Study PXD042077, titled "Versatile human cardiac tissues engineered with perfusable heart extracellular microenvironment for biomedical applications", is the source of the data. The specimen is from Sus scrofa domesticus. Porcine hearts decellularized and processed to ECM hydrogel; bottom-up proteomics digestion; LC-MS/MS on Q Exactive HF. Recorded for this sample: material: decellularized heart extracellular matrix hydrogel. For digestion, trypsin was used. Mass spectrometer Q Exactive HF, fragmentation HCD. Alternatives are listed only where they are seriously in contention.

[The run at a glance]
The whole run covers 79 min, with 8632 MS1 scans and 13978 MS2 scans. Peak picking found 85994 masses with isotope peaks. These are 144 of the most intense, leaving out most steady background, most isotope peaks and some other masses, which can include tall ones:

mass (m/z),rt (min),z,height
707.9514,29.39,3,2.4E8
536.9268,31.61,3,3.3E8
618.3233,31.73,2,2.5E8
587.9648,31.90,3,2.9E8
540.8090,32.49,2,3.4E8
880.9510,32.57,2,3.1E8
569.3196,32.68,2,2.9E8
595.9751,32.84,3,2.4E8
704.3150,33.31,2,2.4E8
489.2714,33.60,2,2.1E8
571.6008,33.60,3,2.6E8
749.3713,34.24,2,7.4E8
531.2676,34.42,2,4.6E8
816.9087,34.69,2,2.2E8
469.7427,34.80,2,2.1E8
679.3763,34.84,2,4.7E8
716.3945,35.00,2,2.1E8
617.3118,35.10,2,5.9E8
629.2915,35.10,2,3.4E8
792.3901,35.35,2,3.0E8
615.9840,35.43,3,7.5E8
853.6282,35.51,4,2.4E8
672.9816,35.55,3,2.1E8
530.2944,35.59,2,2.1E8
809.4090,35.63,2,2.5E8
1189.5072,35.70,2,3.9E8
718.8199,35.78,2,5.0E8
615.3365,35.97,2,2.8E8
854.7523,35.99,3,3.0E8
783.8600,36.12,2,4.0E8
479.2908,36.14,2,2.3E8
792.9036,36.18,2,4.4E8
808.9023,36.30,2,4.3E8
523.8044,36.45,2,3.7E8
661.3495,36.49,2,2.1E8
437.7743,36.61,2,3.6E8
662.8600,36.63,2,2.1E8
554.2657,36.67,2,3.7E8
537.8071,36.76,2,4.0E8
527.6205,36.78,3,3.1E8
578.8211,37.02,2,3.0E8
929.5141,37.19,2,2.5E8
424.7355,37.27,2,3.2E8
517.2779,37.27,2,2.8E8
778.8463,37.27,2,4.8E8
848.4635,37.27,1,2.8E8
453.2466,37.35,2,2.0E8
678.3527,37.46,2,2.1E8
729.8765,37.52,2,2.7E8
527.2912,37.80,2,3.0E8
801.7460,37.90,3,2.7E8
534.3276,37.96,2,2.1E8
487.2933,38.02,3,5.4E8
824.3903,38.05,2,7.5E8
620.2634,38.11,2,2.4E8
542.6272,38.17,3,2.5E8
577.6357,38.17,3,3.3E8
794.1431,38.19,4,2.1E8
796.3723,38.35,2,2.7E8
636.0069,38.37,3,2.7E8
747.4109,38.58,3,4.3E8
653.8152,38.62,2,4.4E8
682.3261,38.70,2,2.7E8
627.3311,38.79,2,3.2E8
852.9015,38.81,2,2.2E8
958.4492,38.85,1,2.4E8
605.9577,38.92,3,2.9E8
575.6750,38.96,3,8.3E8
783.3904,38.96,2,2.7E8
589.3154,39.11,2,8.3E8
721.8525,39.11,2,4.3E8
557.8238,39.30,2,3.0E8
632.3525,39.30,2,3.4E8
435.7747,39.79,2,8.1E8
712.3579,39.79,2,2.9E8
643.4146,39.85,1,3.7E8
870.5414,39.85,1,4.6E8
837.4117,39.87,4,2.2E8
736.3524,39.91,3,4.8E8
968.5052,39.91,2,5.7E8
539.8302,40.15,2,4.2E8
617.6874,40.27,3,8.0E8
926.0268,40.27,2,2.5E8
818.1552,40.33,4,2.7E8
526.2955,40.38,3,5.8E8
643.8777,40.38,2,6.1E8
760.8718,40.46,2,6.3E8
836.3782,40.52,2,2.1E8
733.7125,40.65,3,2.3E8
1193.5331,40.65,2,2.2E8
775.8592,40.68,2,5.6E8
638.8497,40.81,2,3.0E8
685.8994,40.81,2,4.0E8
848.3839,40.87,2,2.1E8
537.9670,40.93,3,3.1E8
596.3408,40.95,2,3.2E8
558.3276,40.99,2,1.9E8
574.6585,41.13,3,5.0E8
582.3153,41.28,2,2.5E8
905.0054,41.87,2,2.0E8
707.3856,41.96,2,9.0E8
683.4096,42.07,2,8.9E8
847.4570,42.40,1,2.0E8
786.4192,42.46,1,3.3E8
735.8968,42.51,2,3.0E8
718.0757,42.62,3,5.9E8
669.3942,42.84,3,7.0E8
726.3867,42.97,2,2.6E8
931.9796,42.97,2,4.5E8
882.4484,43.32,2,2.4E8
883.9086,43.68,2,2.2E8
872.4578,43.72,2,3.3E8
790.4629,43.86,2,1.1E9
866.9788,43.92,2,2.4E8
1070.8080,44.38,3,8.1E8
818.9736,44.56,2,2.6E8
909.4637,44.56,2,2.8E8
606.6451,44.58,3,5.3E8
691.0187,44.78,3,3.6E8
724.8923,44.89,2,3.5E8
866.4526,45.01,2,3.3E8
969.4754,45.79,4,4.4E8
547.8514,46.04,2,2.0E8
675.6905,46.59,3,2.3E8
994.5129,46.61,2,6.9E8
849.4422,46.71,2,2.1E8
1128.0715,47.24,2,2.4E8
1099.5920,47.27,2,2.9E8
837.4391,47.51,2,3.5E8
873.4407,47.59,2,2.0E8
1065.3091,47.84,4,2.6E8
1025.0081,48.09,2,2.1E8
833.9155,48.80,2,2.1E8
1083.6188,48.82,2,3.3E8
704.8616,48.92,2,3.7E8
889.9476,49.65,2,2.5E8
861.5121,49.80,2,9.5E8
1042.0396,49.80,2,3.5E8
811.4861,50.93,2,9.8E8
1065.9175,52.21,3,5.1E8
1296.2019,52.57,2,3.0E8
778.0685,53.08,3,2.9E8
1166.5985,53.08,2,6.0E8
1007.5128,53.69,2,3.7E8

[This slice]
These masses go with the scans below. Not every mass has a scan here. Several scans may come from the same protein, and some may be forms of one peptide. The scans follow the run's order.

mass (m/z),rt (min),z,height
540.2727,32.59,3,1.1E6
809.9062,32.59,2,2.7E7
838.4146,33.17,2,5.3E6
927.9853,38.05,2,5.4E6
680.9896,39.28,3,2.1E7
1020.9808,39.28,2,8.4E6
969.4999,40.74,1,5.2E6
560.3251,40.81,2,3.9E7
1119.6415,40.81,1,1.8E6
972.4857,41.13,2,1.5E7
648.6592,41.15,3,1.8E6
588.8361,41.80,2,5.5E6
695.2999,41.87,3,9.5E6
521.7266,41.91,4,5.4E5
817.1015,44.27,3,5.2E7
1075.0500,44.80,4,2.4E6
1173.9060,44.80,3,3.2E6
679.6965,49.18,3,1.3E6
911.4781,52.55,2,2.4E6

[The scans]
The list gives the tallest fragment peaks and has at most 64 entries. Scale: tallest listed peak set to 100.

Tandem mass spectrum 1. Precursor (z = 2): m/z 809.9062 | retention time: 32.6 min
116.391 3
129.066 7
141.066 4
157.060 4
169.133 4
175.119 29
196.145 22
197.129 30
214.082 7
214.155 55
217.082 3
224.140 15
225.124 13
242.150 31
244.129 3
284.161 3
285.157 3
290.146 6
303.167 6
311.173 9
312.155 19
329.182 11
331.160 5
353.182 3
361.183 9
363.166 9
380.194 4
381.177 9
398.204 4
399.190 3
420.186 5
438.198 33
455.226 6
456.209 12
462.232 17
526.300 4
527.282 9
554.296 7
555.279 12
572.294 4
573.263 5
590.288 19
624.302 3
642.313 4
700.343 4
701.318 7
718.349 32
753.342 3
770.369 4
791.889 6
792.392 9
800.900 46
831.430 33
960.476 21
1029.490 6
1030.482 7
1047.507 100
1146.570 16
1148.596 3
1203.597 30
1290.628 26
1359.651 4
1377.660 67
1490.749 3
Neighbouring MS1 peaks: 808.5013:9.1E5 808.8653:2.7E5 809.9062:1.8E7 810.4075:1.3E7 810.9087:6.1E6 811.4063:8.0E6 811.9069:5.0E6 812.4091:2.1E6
Matched peaks:
175.119: y1+ +R
290.146: y2+ +D
361.183: y3+ +A
462.232: y4+ +T
590.288: y5+ +Q
718.349: y6+ +Q
831.430: y7+ +I
960.476: y8+ +E
1047.507: y9+ +S
1146.570: y10+ +V
1203.597: y11+ +G
1290.628: y12+ +S
1377.660: y13+ +S
1490.749: y14+ +L
242.150: b2+ +QL
329.182: b3+ +S
573.263: y5-NH3+
700.343: y6-H2O+
701.318: y6-NH3+
1029.490: y9-H2O+
1030.482: y9-NH3+
1359.651: y13-H2O+
224.140: b2-H2O+
225.124: b2-NH3+
311.173: b3-H2O+
312.155: b3-NH3+
398.204: b4-H2O+
399.190: b4-NH3+
455.226: b5-H2O+
456.209: b5-NH3+
554.296: b6-H2O+
555.279: b6-NH3+
642.313: b7-NH3+
770.369: b8-H2O+
214.155: a2+
800.900: precursor-H2O++
217.082: SE internal
244.129: SGV internal
331.160: SSGV internal
Call: QLSSGVSEIQQTADR
Estimated confidence: confident
Protein: Heat shock protein beta-1 (HSPB1, Q5S1U1)

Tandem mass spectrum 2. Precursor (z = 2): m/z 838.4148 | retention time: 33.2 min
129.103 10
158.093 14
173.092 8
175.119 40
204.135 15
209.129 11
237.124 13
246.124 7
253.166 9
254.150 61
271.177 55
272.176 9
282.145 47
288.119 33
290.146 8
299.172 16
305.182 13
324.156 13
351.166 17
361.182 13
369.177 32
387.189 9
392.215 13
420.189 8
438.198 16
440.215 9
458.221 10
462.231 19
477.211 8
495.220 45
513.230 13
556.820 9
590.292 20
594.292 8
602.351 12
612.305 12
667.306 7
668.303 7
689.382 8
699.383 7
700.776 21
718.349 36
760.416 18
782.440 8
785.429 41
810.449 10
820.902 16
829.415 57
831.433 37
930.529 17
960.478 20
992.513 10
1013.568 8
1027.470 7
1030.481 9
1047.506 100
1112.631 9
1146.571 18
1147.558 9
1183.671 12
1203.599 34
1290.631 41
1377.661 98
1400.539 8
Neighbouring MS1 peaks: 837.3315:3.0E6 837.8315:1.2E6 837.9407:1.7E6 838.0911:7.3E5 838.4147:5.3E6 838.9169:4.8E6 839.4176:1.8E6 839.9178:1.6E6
Matched peaks: no ion series assigned
Call: no peptide assigned

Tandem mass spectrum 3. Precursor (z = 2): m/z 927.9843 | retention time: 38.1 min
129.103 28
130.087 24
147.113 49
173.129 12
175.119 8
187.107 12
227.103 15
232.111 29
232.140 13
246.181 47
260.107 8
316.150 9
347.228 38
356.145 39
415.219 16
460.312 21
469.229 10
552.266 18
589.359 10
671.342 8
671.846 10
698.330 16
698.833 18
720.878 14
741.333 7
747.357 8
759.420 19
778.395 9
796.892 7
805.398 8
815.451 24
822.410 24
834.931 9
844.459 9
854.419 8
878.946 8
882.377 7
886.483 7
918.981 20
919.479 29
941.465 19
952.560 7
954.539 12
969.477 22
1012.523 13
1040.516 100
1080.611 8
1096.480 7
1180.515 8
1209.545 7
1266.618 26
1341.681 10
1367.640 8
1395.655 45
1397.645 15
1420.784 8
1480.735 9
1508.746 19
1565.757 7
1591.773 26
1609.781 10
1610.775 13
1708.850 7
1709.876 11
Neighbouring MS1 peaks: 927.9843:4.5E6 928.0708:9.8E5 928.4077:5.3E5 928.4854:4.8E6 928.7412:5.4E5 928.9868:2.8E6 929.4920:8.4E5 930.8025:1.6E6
Matched peaks:
147.113: y1+ +K
246.181: y2+ +V
347.228: y3+ +T
460.312: y4+ +L
589.359: y5+ +E
815.451: y7+ +PE
886.483: y8+ +A
1341.681: y11+ +NH[Carbamidomethyl]F
671.342: y11++
720.878: y12++ +V
778.395: y13++ +D
834.931: y14++ +L
187.107: b2+ +VS
415.219: b4+ +LD
822.410: b7+ +VNH[Carbamidomethyl]
969.477: b8+ +F
1040.516: b9+ +A
1266.618: b11+ +PE
1395.655: b12+ +E
698.330: b12++
1508.746: b13+ +L
1609.781: b14+ +T
805.398: b14++
1708.850: b15+ +V
129.103: y1-H2O+
130.087: y1-NH3+
1591.773: b14-H2O+
796.892: b14-NH3++
1012.523: a9+
1480.735: a13+
918.981: precursor-H2O++
919.479: precursor-NH3++
227.103: PE internal
316.150: SLD internal
356.145: PEE internal
469.229: PEEL internal
671.846: y11++ M+1
698.833: b12++ M+1
1610.775: b14+ M+1
Call: VSLDVNH[Carbamidomethyl]FAPEELTVK
Estimated confidence: leaning
Protein: Heat shock protein beta-1 (HSPB1, Q5S1U1), if the peptide is right

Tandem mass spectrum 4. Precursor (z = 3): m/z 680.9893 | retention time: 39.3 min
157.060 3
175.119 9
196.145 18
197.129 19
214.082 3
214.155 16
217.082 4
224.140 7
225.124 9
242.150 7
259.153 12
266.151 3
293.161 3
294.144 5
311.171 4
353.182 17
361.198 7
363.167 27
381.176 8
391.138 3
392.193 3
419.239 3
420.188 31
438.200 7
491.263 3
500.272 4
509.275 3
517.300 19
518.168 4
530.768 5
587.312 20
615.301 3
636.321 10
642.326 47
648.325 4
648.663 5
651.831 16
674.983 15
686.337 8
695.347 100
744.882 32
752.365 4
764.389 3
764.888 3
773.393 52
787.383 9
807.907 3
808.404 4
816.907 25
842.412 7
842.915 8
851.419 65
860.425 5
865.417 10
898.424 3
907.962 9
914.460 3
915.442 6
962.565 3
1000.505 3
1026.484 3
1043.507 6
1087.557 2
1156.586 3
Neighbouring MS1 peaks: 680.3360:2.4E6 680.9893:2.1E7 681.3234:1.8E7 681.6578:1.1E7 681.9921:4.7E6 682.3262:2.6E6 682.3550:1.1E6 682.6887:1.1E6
Matched peaks:
175.119: y1+ +R
361.198: y2+ +W
517.300: y3+ +R
259.153: y3++
530.768: y8++
587.312: y9++ +I
651.831: y10++ +E
695.347: y11++ +S
744.882: y12++ +V
773.393: y13++ +G
816.907: y14++ +S
242.150: b2+ +QL
500.272: y3-NH3+
615.301: y4-NH3+
686.337: y5-NH3+
787.383: y6-NH3+
914.460: y7-H2O+
915.442: y7-NH3+
1043.507: y8-NH3+
1156.586: y9-NH3+
764.389: y13-H2O++
807.907: y14-H2O++
851.419: y15-H3PO4++
907.962: y16-H3PO4++
224.140: b2-H2O+
225.124: b2-NH3+
311.171: b3-H3PO4+
391.138: b3-H2O+
214.155: a2+
648.325: precursor-H3PO4+++
674.983: precursor-H2O+++
217.082: SE internal
648.663: precursor-H3PO4+++ M+1
764.888: y13-H2O++ M+1
808.404: y14-H2O++ M+1
Call: QLS[Phospho]SGVSEIQQTADRWR
Estimated confidence: fairly confident
Other possibilities: QLSS[Phospho]GVSEIQQTADRWR, doubtful
Protein: Heat shock protein beta-1 (HSPB1, Q5S1U1)

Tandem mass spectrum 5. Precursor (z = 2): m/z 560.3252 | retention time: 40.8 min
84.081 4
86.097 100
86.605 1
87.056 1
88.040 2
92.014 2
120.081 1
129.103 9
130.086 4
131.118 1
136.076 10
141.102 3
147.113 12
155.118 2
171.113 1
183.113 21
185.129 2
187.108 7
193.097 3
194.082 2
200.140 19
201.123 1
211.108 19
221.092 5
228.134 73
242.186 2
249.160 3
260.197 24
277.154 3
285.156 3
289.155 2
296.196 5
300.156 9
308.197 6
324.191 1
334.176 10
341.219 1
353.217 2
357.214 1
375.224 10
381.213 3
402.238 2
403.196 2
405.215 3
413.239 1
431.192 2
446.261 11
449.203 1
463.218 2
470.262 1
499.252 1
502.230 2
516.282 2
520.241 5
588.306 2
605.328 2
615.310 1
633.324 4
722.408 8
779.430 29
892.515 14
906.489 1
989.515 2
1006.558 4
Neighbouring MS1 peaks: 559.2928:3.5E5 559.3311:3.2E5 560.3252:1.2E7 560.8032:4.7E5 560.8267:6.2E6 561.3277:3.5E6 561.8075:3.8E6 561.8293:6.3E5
Matched peaks:
147.113: y1+ +K
260.197: y2+ +L
375.224: y3+ +D
446.261: y4+ +A
722.408: y6+ +YL
779.430: y7+ +G
892.515: y8+ +I
1006.558: y9+ +N
228.134: b2+ +LN
341.219: b3+ +I
129.103: y1-H2O+
130.086: y1-NH3+
242.186: y2-H2O+
357.214: y3-H2O+
211.108: b2-NH3+
324.191: b3-NH3+
381.213: b4-NH3+
200.140: a2+
171.113: IG internal
185.129: LA internal
193.097: GY-CO internal
221.092: GY internal
249.160: YL-CO internal
277.154: YL internal
285.156: NIG internal
300.156: LAD internal
334.176: IGY internal
405.215: GYLA internal
413.239: LADL internal
463.218: YLAD internal
84.081: immonium K-NH3
86.097: immonium L/I
87.056: immonium N
88.040: immonium D
136.076: immonium Y
Call: LNIGYLADLK
Estimated confidence: confident
Protein: Plasminogen activator inhibitor 2 (SERPINB2, F1SMW7)

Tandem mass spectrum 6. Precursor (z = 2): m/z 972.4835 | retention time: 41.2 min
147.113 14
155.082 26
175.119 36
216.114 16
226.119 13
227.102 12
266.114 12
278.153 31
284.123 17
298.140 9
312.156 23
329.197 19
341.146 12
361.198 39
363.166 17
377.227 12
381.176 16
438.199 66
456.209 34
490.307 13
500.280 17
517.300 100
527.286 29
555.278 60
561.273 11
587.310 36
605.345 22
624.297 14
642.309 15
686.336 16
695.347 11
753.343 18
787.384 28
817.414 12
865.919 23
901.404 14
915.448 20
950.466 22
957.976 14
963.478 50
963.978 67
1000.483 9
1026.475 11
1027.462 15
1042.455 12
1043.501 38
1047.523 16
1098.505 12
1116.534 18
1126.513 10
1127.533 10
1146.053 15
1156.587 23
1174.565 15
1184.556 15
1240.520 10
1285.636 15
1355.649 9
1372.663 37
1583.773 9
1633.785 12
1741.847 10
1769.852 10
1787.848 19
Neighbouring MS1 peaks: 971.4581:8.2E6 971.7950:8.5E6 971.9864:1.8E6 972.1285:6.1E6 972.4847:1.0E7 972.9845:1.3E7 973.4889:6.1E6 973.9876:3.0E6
Relative to scan 4, the neutral mass is about 96.99 Da lighter. Shared peaks include scan 4's y1+, y2+, y3+, y9++ and y11++.
Matched peaks:
175.119: y1+ +R
361.198: y2+ +W
517.300: y3+ +R
587.310: y9++
695.347: y11++ +SE
312.156: b3+ +[Gln->pyro-Glu]-QLS
456.209: b5+ +SG
555.278: b6+ +V
642.309: b7+ +S
1583.773: b15+
1769.852: b16+ +W
686.336: y5-NH3+
787.384: y6-NH3+
915.448: y7-NH3+
1043.501: y8-NH3+
1156.587: y9-NH3+
1285.636: y10-NH3+
1372.663: y11-NH3+
381.176: b4-H2O+
438.199: b5-H2O+
624.297: b7-H2O+
753.343: b8-H2O+
527.286: a6+
1741.847: a16+
963.478: precursor-H2O++
963.978: precursor-NH3++
Call: [Gln->pyro-Glu]-QLSSGVSEIQQTADRWR
Estimated confidence: confident
Protein: Heat shock protein beta-1 (HSPB1, Q5S1U1)

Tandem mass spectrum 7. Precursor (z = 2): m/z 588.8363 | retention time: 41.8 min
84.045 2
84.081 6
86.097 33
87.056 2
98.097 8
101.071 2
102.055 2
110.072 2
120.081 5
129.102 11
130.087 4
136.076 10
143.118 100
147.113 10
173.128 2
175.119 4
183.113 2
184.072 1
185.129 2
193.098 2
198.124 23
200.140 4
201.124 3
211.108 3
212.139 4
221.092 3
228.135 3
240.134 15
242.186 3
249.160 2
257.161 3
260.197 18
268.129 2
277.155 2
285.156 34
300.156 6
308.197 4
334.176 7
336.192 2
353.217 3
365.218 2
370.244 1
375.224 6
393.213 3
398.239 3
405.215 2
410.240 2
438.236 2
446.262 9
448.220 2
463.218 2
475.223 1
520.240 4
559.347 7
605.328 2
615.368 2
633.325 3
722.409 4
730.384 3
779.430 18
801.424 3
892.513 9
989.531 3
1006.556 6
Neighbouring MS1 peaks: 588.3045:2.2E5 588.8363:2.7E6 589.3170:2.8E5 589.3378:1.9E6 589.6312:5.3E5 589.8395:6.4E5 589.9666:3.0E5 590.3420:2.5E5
Compared with scan 5, this peptide measures about 57.02 Da heavier. Shared peaks include scan 5's y1+, y2+, y3+, y4+, y6+, y7+, y8+ and y9+. Shifted by that mass: scan 5's b2+ to 285.156, b3+ to 398.239.
Matched peaks:
147.113: y1+ +K
260.197: y2+ +L
375.224: y3+ +D
446.262: y4+ +A
559.347: y5+ +L
722.409: y6+ +Y
779.430: y7+ +G
892.513: y8+ +I
1006.556: y9+ +N
285.156: b2+ +[Carbamidomethyl]-LN
398.239: b3+ +I
129.102: y1-H2O+
130.087: y1-NH3+
242.186: y2-H2O+
989.531: y9-NH3+
268.129: b2-NH3+
438.236: b4-NH3+
143.118: a1+
257.161: a2+
370.244: a3+
185.129: LA internal
193.098: GY-CO internal
200.140: NI-CO internal
221.092: GY internal
228.135: NI internal
249.160: YL-CO internal
277.155: YL internal
300.156: LAD internal
334.176: IGY internal
405.215: GYLA internal
448.220: NIGY internal
463.218: YLAD internal
84.081: immonium K-NH3
86.097: immonium L/I
87.056: immonium N
136.076: immonium Y
Call: [Carbamidomethyl]-LNIGYLADLK
Estimated confidence: fairly confident
Protein: Plasminogen activator inhibitor 2 (SERPINB2, F1SMW7)

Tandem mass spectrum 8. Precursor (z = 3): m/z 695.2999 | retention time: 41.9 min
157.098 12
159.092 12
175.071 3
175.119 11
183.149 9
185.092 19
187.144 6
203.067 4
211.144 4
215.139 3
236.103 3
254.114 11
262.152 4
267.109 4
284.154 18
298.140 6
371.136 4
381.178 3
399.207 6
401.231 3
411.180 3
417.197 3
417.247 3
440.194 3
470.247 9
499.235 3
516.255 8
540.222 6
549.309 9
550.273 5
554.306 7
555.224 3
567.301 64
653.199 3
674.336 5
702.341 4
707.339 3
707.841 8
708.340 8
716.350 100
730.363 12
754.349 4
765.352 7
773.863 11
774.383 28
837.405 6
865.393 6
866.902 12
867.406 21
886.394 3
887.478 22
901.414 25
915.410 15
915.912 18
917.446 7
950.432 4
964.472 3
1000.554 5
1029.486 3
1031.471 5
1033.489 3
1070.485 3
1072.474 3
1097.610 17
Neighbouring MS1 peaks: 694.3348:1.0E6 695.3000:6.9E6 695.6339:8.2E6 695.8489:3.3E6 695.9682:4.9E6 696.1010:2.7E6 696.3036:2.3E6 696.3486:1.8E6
Matched peaks:
175.119: y1+ +R
262.152: y2+ +S
399.207: y3+ +H
470.247: y4+ +A
567.301: y5+ +P
284.154: y5++
730.363: y6+ +Y
1031.471: y8+ +DW
716.350: y11++ +PFR
773.863: y12++ +D
866.902: y13++ +W
185.092: b2+ +SP
653.199: b5+ +S[Phospho]WD
550.273: y5-NH3+
707.339: y11-H2O++
707.841: y11-NH3++
765.352: y12-NH3++
901.414: y14-H3PO4++
254.114: b3-H3PO4+
440.194: b4-H3PO4+
555.224: b5-H3PO4+
157.098: a2+
401.231: PFR internal
516.255: DPFR internal
702.341: PFRDW internal
159.092: immonium W
708.340: y11-NH3++ M+1
867.406: y13++ M+1
Call: SPS[Phospho]WDPFRDWYPAHSR
Estimated confidence: confident
Protein: Heat shock protein beta-1 (HSPB1, Q5S1U1)

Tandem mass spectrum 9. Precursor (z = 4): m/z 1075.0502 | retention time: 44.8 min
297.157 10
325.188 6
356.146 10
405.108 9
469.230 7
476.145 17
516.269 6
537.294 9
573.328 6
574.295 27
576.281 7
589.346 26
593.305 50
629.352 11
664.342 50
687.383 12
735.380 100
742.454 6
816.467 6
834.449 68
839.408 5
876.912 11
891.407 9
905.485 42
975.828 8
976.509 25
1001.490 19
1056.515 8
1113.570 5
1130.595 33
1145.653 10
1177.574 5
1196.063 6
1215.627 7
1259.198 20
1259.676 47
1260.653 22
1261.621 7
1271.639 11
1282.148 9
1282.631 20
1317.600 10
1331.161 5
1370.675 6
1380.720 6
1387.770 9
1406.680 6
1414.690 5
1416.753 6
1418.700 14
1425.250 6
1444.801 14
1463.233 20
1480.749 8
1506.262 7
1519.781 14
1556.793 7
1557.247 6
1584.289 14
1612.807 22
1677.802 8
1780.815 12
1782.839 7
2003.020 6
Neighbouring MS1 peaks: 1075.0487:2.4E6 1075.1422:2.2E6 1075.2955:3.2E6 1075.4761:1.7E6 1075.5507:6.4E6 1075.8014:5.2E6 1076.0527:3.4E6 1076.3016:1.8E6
Matched peaks:
593.305: y5+
297.157: y5++
664.342: y6+ +A
735.380: y7+ +A
834.449: y8+ +V
905.485: y9+ +A
976.509: y10+ +A
537.294: y11++ +P
1130.595: y12+ +G
1259.198: y25++
1380.720: y27++ +GW
469.230: b4+
1780.815: b14+
1282.148: b21++
1463.233: b25++
975.828: b25+++
1519.781: b26++ +I
1584.289: b27++ +E
1612.807: b28++ +G
576.281: y5-NH3+
1113.570: y12-NH3+
1370.675: b23-NH3++
1418.700: b24-H2O++
356.146: PEE internal
Call: LPEEWSQWLSH[Carbamidomethyl]SGWPGYVRPLPPPAIEGPAAVAAPAYSR
Estimated confidence: doubtful
Protein: Heat shock protein beta-1 (HSPB1, Q5S1U1), if the peptide is right

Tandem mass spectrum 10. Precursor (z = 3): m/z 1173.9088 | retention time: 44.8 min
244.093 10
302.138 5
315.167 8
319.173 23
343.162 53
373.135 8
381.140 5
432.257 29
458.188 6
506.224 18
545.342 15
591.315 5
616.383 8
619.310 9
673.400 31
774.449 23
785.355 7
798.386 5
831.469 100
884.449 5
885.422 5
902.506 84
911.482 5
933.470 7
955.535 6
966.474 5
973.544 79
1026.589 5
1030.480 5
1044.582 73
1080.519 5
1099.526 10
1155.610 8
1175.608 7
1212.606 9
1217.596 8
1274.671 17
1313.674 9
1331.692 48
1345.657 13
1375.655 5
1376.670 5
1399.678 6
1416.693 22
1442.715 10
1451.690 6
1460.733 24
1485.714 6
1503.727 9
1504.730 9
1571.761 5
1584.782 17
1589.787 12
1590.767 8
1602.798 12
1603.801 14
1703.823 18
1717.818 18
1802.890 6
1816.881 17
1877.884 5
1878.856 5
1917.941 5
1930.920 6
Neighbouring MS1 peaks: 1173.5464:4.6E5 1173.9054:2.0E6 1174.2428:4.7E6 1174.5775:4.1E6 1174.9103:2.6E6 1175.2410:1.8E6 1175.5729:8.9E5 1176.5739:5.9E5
Matched peaks:
319.173: y3+ +SGR
432.257: y4+ +L
545.342: y5+ +I
616.383: y6+ +A
673.400: y7+ +G
774.449: y8+ +T
831.469: y9+ +G
902.506: y10+ +A
973.544: y11+ +A
1044.582: y12+ +A
1274.671: y14+ +TE
1331.692: y15+ +G
1460.733: y16+ +E
1589.787: y17+ +E
1703.823: y18+ +N
1802.890: y19+ +V
343.162: b3+ +NDL
506.224: b4+ +Y
619.310: b5+ +L
933.470: b8+ +SQV
1217.596: b10+ +FH
1345.657: b11+ +Q
1416.693: b12+ +A
1503.727: b13+ +S
1602.798: b14+ +V
1717.818: b15+ +D
1816.881: b16+ +V
1930.920: b17+ +N
955.535: y11-H2O+
1155.610: y13-H2O+
1313.674: y15-H2O+
1442.715: y16-H2O+
1571.761: y17-H2O+
1399.678: b12-NH3+
1485.714: b13-H2O+
1584.782: b14-H2O+
315.167: a3+
591.315: a5+
244.093: NE internal
373.135: NEE internal
458.188: DVNE internal
1504.730: b13+ M+1
1603.801: b14+ M+1
Call: NDLYLSQVFHQASVDVNEEGTEAAAGTGAILSGR
Estimated confidence: confident
Protein: Plasminogen activator inhibitor 2 (SERPINB2, F1SMW7)

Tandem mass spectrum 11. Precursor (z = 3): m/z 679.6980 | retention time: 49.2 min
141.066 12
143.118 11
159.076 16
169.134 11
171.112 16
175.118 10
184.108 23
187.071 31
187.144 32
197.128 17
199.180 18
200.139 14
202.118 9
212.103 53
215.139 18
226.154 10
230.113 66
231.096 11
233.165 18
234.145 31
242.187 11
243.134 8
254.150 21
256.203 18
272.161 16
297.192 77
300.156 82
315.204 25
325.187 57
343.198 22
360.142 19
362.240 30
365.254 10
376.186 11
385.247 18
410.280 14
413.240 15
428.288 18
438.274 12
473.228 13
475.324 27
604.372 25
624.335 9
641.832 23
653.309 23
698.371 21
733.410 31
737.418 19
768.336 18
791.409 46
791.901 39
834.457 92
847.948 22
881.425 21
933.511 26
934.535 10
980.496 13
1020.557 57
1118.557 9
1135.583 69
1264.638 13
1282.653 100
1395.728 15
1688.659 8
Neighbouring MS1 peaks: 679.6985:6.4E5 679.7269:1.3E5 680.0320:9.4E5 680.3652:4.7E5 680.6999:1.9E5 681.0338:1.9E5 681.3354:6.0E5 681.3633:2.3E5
Matched peaks:
234.145: y2+ +SK
362.240: y3+ +K
475.324: y4+ +L
604.372: y5+ +E
733.410: y6+ +E
834.457: y7+ +T
1020.557: y9+ +SV
1135.583: y10+ +D
1282.653: y11+ +F
641.832: y11++
1395.728: y12+ +I
698.371: y12++
791.409: y14++ +GE
847.948: y15++ +I
230.113: b3+ +AGT
343.198: b4+ +L
1118.557: y10-NH3+
1264.638: y11-H2O+
212.103: b3-H2O+
325.187: b4-H2O+
438.274: b5-H2O+
624.335: b7-H2O+
737.418: b8-H2O+
202.118: a3+
315.204: a4+
141.066: GT-H2O internal
143.118: IG-CO internal
159.076: GT internal
171.112: IG internal
187.071: GE internal
187.144: TL-CO internal
197.128: TL-H2O internal
215.139: TL internal
231.096: TE internal
242.187: LK internal
243.134: EI internal
254.150: GTL-H2O internal
272.161: GTL internal
300.156: IGE internal
360.142: TEE internal
376.186: IFD internal
385.247: GTLI internal
413.240: LIGE internal
473.228: TEEL internal
Call: AGTLIGEIFDSVTEELKSK
Estimated confidence: confident
Protein: Crystallin beta-gamma domain containing 3 (CRYBG3, A0A8D1A1Y1)

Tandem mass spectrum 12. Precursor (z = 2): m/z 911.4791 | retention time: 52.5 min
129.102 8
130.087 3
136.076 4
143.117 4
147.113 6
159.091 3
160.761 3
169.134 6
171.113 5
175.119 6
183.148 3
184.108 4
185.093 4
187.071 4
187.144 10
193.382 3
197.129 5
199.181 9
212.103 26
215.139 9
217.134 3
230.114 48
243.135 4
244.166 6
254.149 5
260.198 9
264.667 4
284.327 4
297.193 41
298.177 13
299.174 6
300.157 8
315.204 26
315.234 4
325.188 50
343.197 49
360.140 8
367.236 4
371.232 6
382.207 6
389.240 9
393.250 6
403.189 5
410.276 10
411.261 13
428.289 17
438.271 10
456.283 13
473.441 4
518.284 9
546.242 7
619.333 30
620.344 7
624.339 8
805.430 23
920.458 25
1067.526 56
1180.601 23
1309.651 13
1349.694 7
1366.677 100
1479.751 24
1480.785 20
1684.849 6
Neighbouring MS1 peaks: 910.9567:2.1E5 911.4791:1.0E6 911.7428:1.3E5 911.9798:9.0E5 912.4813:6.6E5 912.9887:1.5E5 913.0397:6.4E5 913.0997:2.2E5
Against scan 11, the neutral mass is about 215.13 Da lighter. Recurring here: scan 11's b3+ and b4+. Shifted by that mass: scan 11's y3+ to 147.113 (y1+ here), y4+ to 260.198 (y2+ here), y5+ to 389.240 (y3+ here), y6+ to 518.284 (y4+ here), y7+ to 619.333 (y5+ here).
Matched peaks:
147.113: y1+ +K
260.198: y2+ +L
389.240: y3+ +E
518.284: y4+ +E
619.333: y5+ +T
805.430: y7+ +SV
920.458: y8+ +D
1067.526: y9+ +F
1180.601: y10+ +I
1309.651: y11+ +E
1366.677: y12+ +G
1479.751: y13+ +I
230.114: b3+ +AGT
343.197: b4+ +L
456.283: b5+ +I
129.102: y1-H2O+
130.087: y1-NH3+
371.232: y3-H2O+
212.103: b3-H2O+
325.188: b4-H2O+
438.271: b5-H2O+
624.339: b7-H2O+
315.204: a4+
428.289: a5+
143.117: IG-CO internal
171.113: IG internal
187.071: GE internal
187.144: TL-CO internal
197.129: TL-H2O internal
215.139: TL internal
243.135: EI internal
300.157: IGE internal
360.140: TEE internal
Call: AGTLIGEIFDSVTEELK
Estimated confidence: confident
Protein: Crystallin beta-gamma domain containing 3 (CRYBG3, A0A8D1A1Y1)

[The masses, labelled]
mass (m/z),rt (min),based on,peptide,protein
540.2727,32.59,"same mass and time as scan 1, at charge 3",QLSSGVSEIQQTADR,HSPB1
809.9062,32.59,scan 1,QLSSGVSEIQQTADR,HSPB1
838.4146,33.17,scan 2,not assigned,-
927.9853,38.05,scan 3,VSLDVNH[Carbamidomethyl]FAPEELTVK (uncertain),"HSPB1, if the peptide is right"
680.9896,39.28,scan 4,QLS[Phospho]SGVSEIQQTADRWR (site uncertain),HSPB1
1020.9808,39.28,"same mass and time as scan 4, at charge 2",QLS[Phospho]SGVSEIQQTADRWR (site uncertain),HSPB1
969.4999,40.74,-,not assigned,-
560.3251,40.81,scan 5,LNIGYLADLK,SERPINB2
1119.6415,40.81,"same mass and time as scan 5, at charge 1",LNIGYLADLK,SERPINB2
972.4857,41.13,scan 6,[Gln->pyro-Glu]-QLSSGVSEIQQTADRWR,HSPB1
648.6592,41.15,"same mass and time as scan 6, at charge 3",[Gln->pyro-Glu]-QLSSGVSEIQQTADRWR,HSPB1
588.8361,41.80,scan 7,[Carbamidomethyl]-LNIGYLADLK,SERPINB2
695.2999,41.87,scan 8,SPS[Phospho]WDPFRDWYPAHSR,HSPB1
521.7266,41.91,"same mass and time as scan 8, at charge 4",SPS[Phospho]WDPFRDWYPAHSR,HSPB1
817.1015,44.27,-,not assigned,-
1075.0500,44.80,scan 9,LPEEWSQWLSH[Carbamidomethyl]SGWPGYVRPLPPPAIEGPAAVAAPAYSR (only a guess),"HSPB1, if the peptide is right"
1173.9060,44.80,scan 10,NDLYLSQVFHQASVDVNEEGTEAAAGTGAILSGR,SERPINB2
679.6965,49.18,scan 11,AGTLIGEIFDSVTEELKSK,CRYBG3
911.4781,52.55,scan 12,AGTLIGEIFDSVTEELK,CRYBG3

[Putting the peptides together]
- Scans 1, 4, 6 and 8: 3 peptides of Heat shock protein beta-1 (HSPB1, Q5S1U1). These scans cover residues 13-28 and 82-98 of its 207 residues. Scans 3 and 9 may belong here too.
- Scans 5, 7 and 10: 2 peptides of Plasminogen activator inhibitor 2 (SERPINB2, F1SMW7). These scans cover residues 266-275 and 372-405 of its 440 residues.
- Scans 11 and 12: 2 peptides of Crystallin beta-gamma domain containing 3 (CRYBG3, A0A8D1A1Y1). These scans cover residues 1198-1216 of its 2951 residues.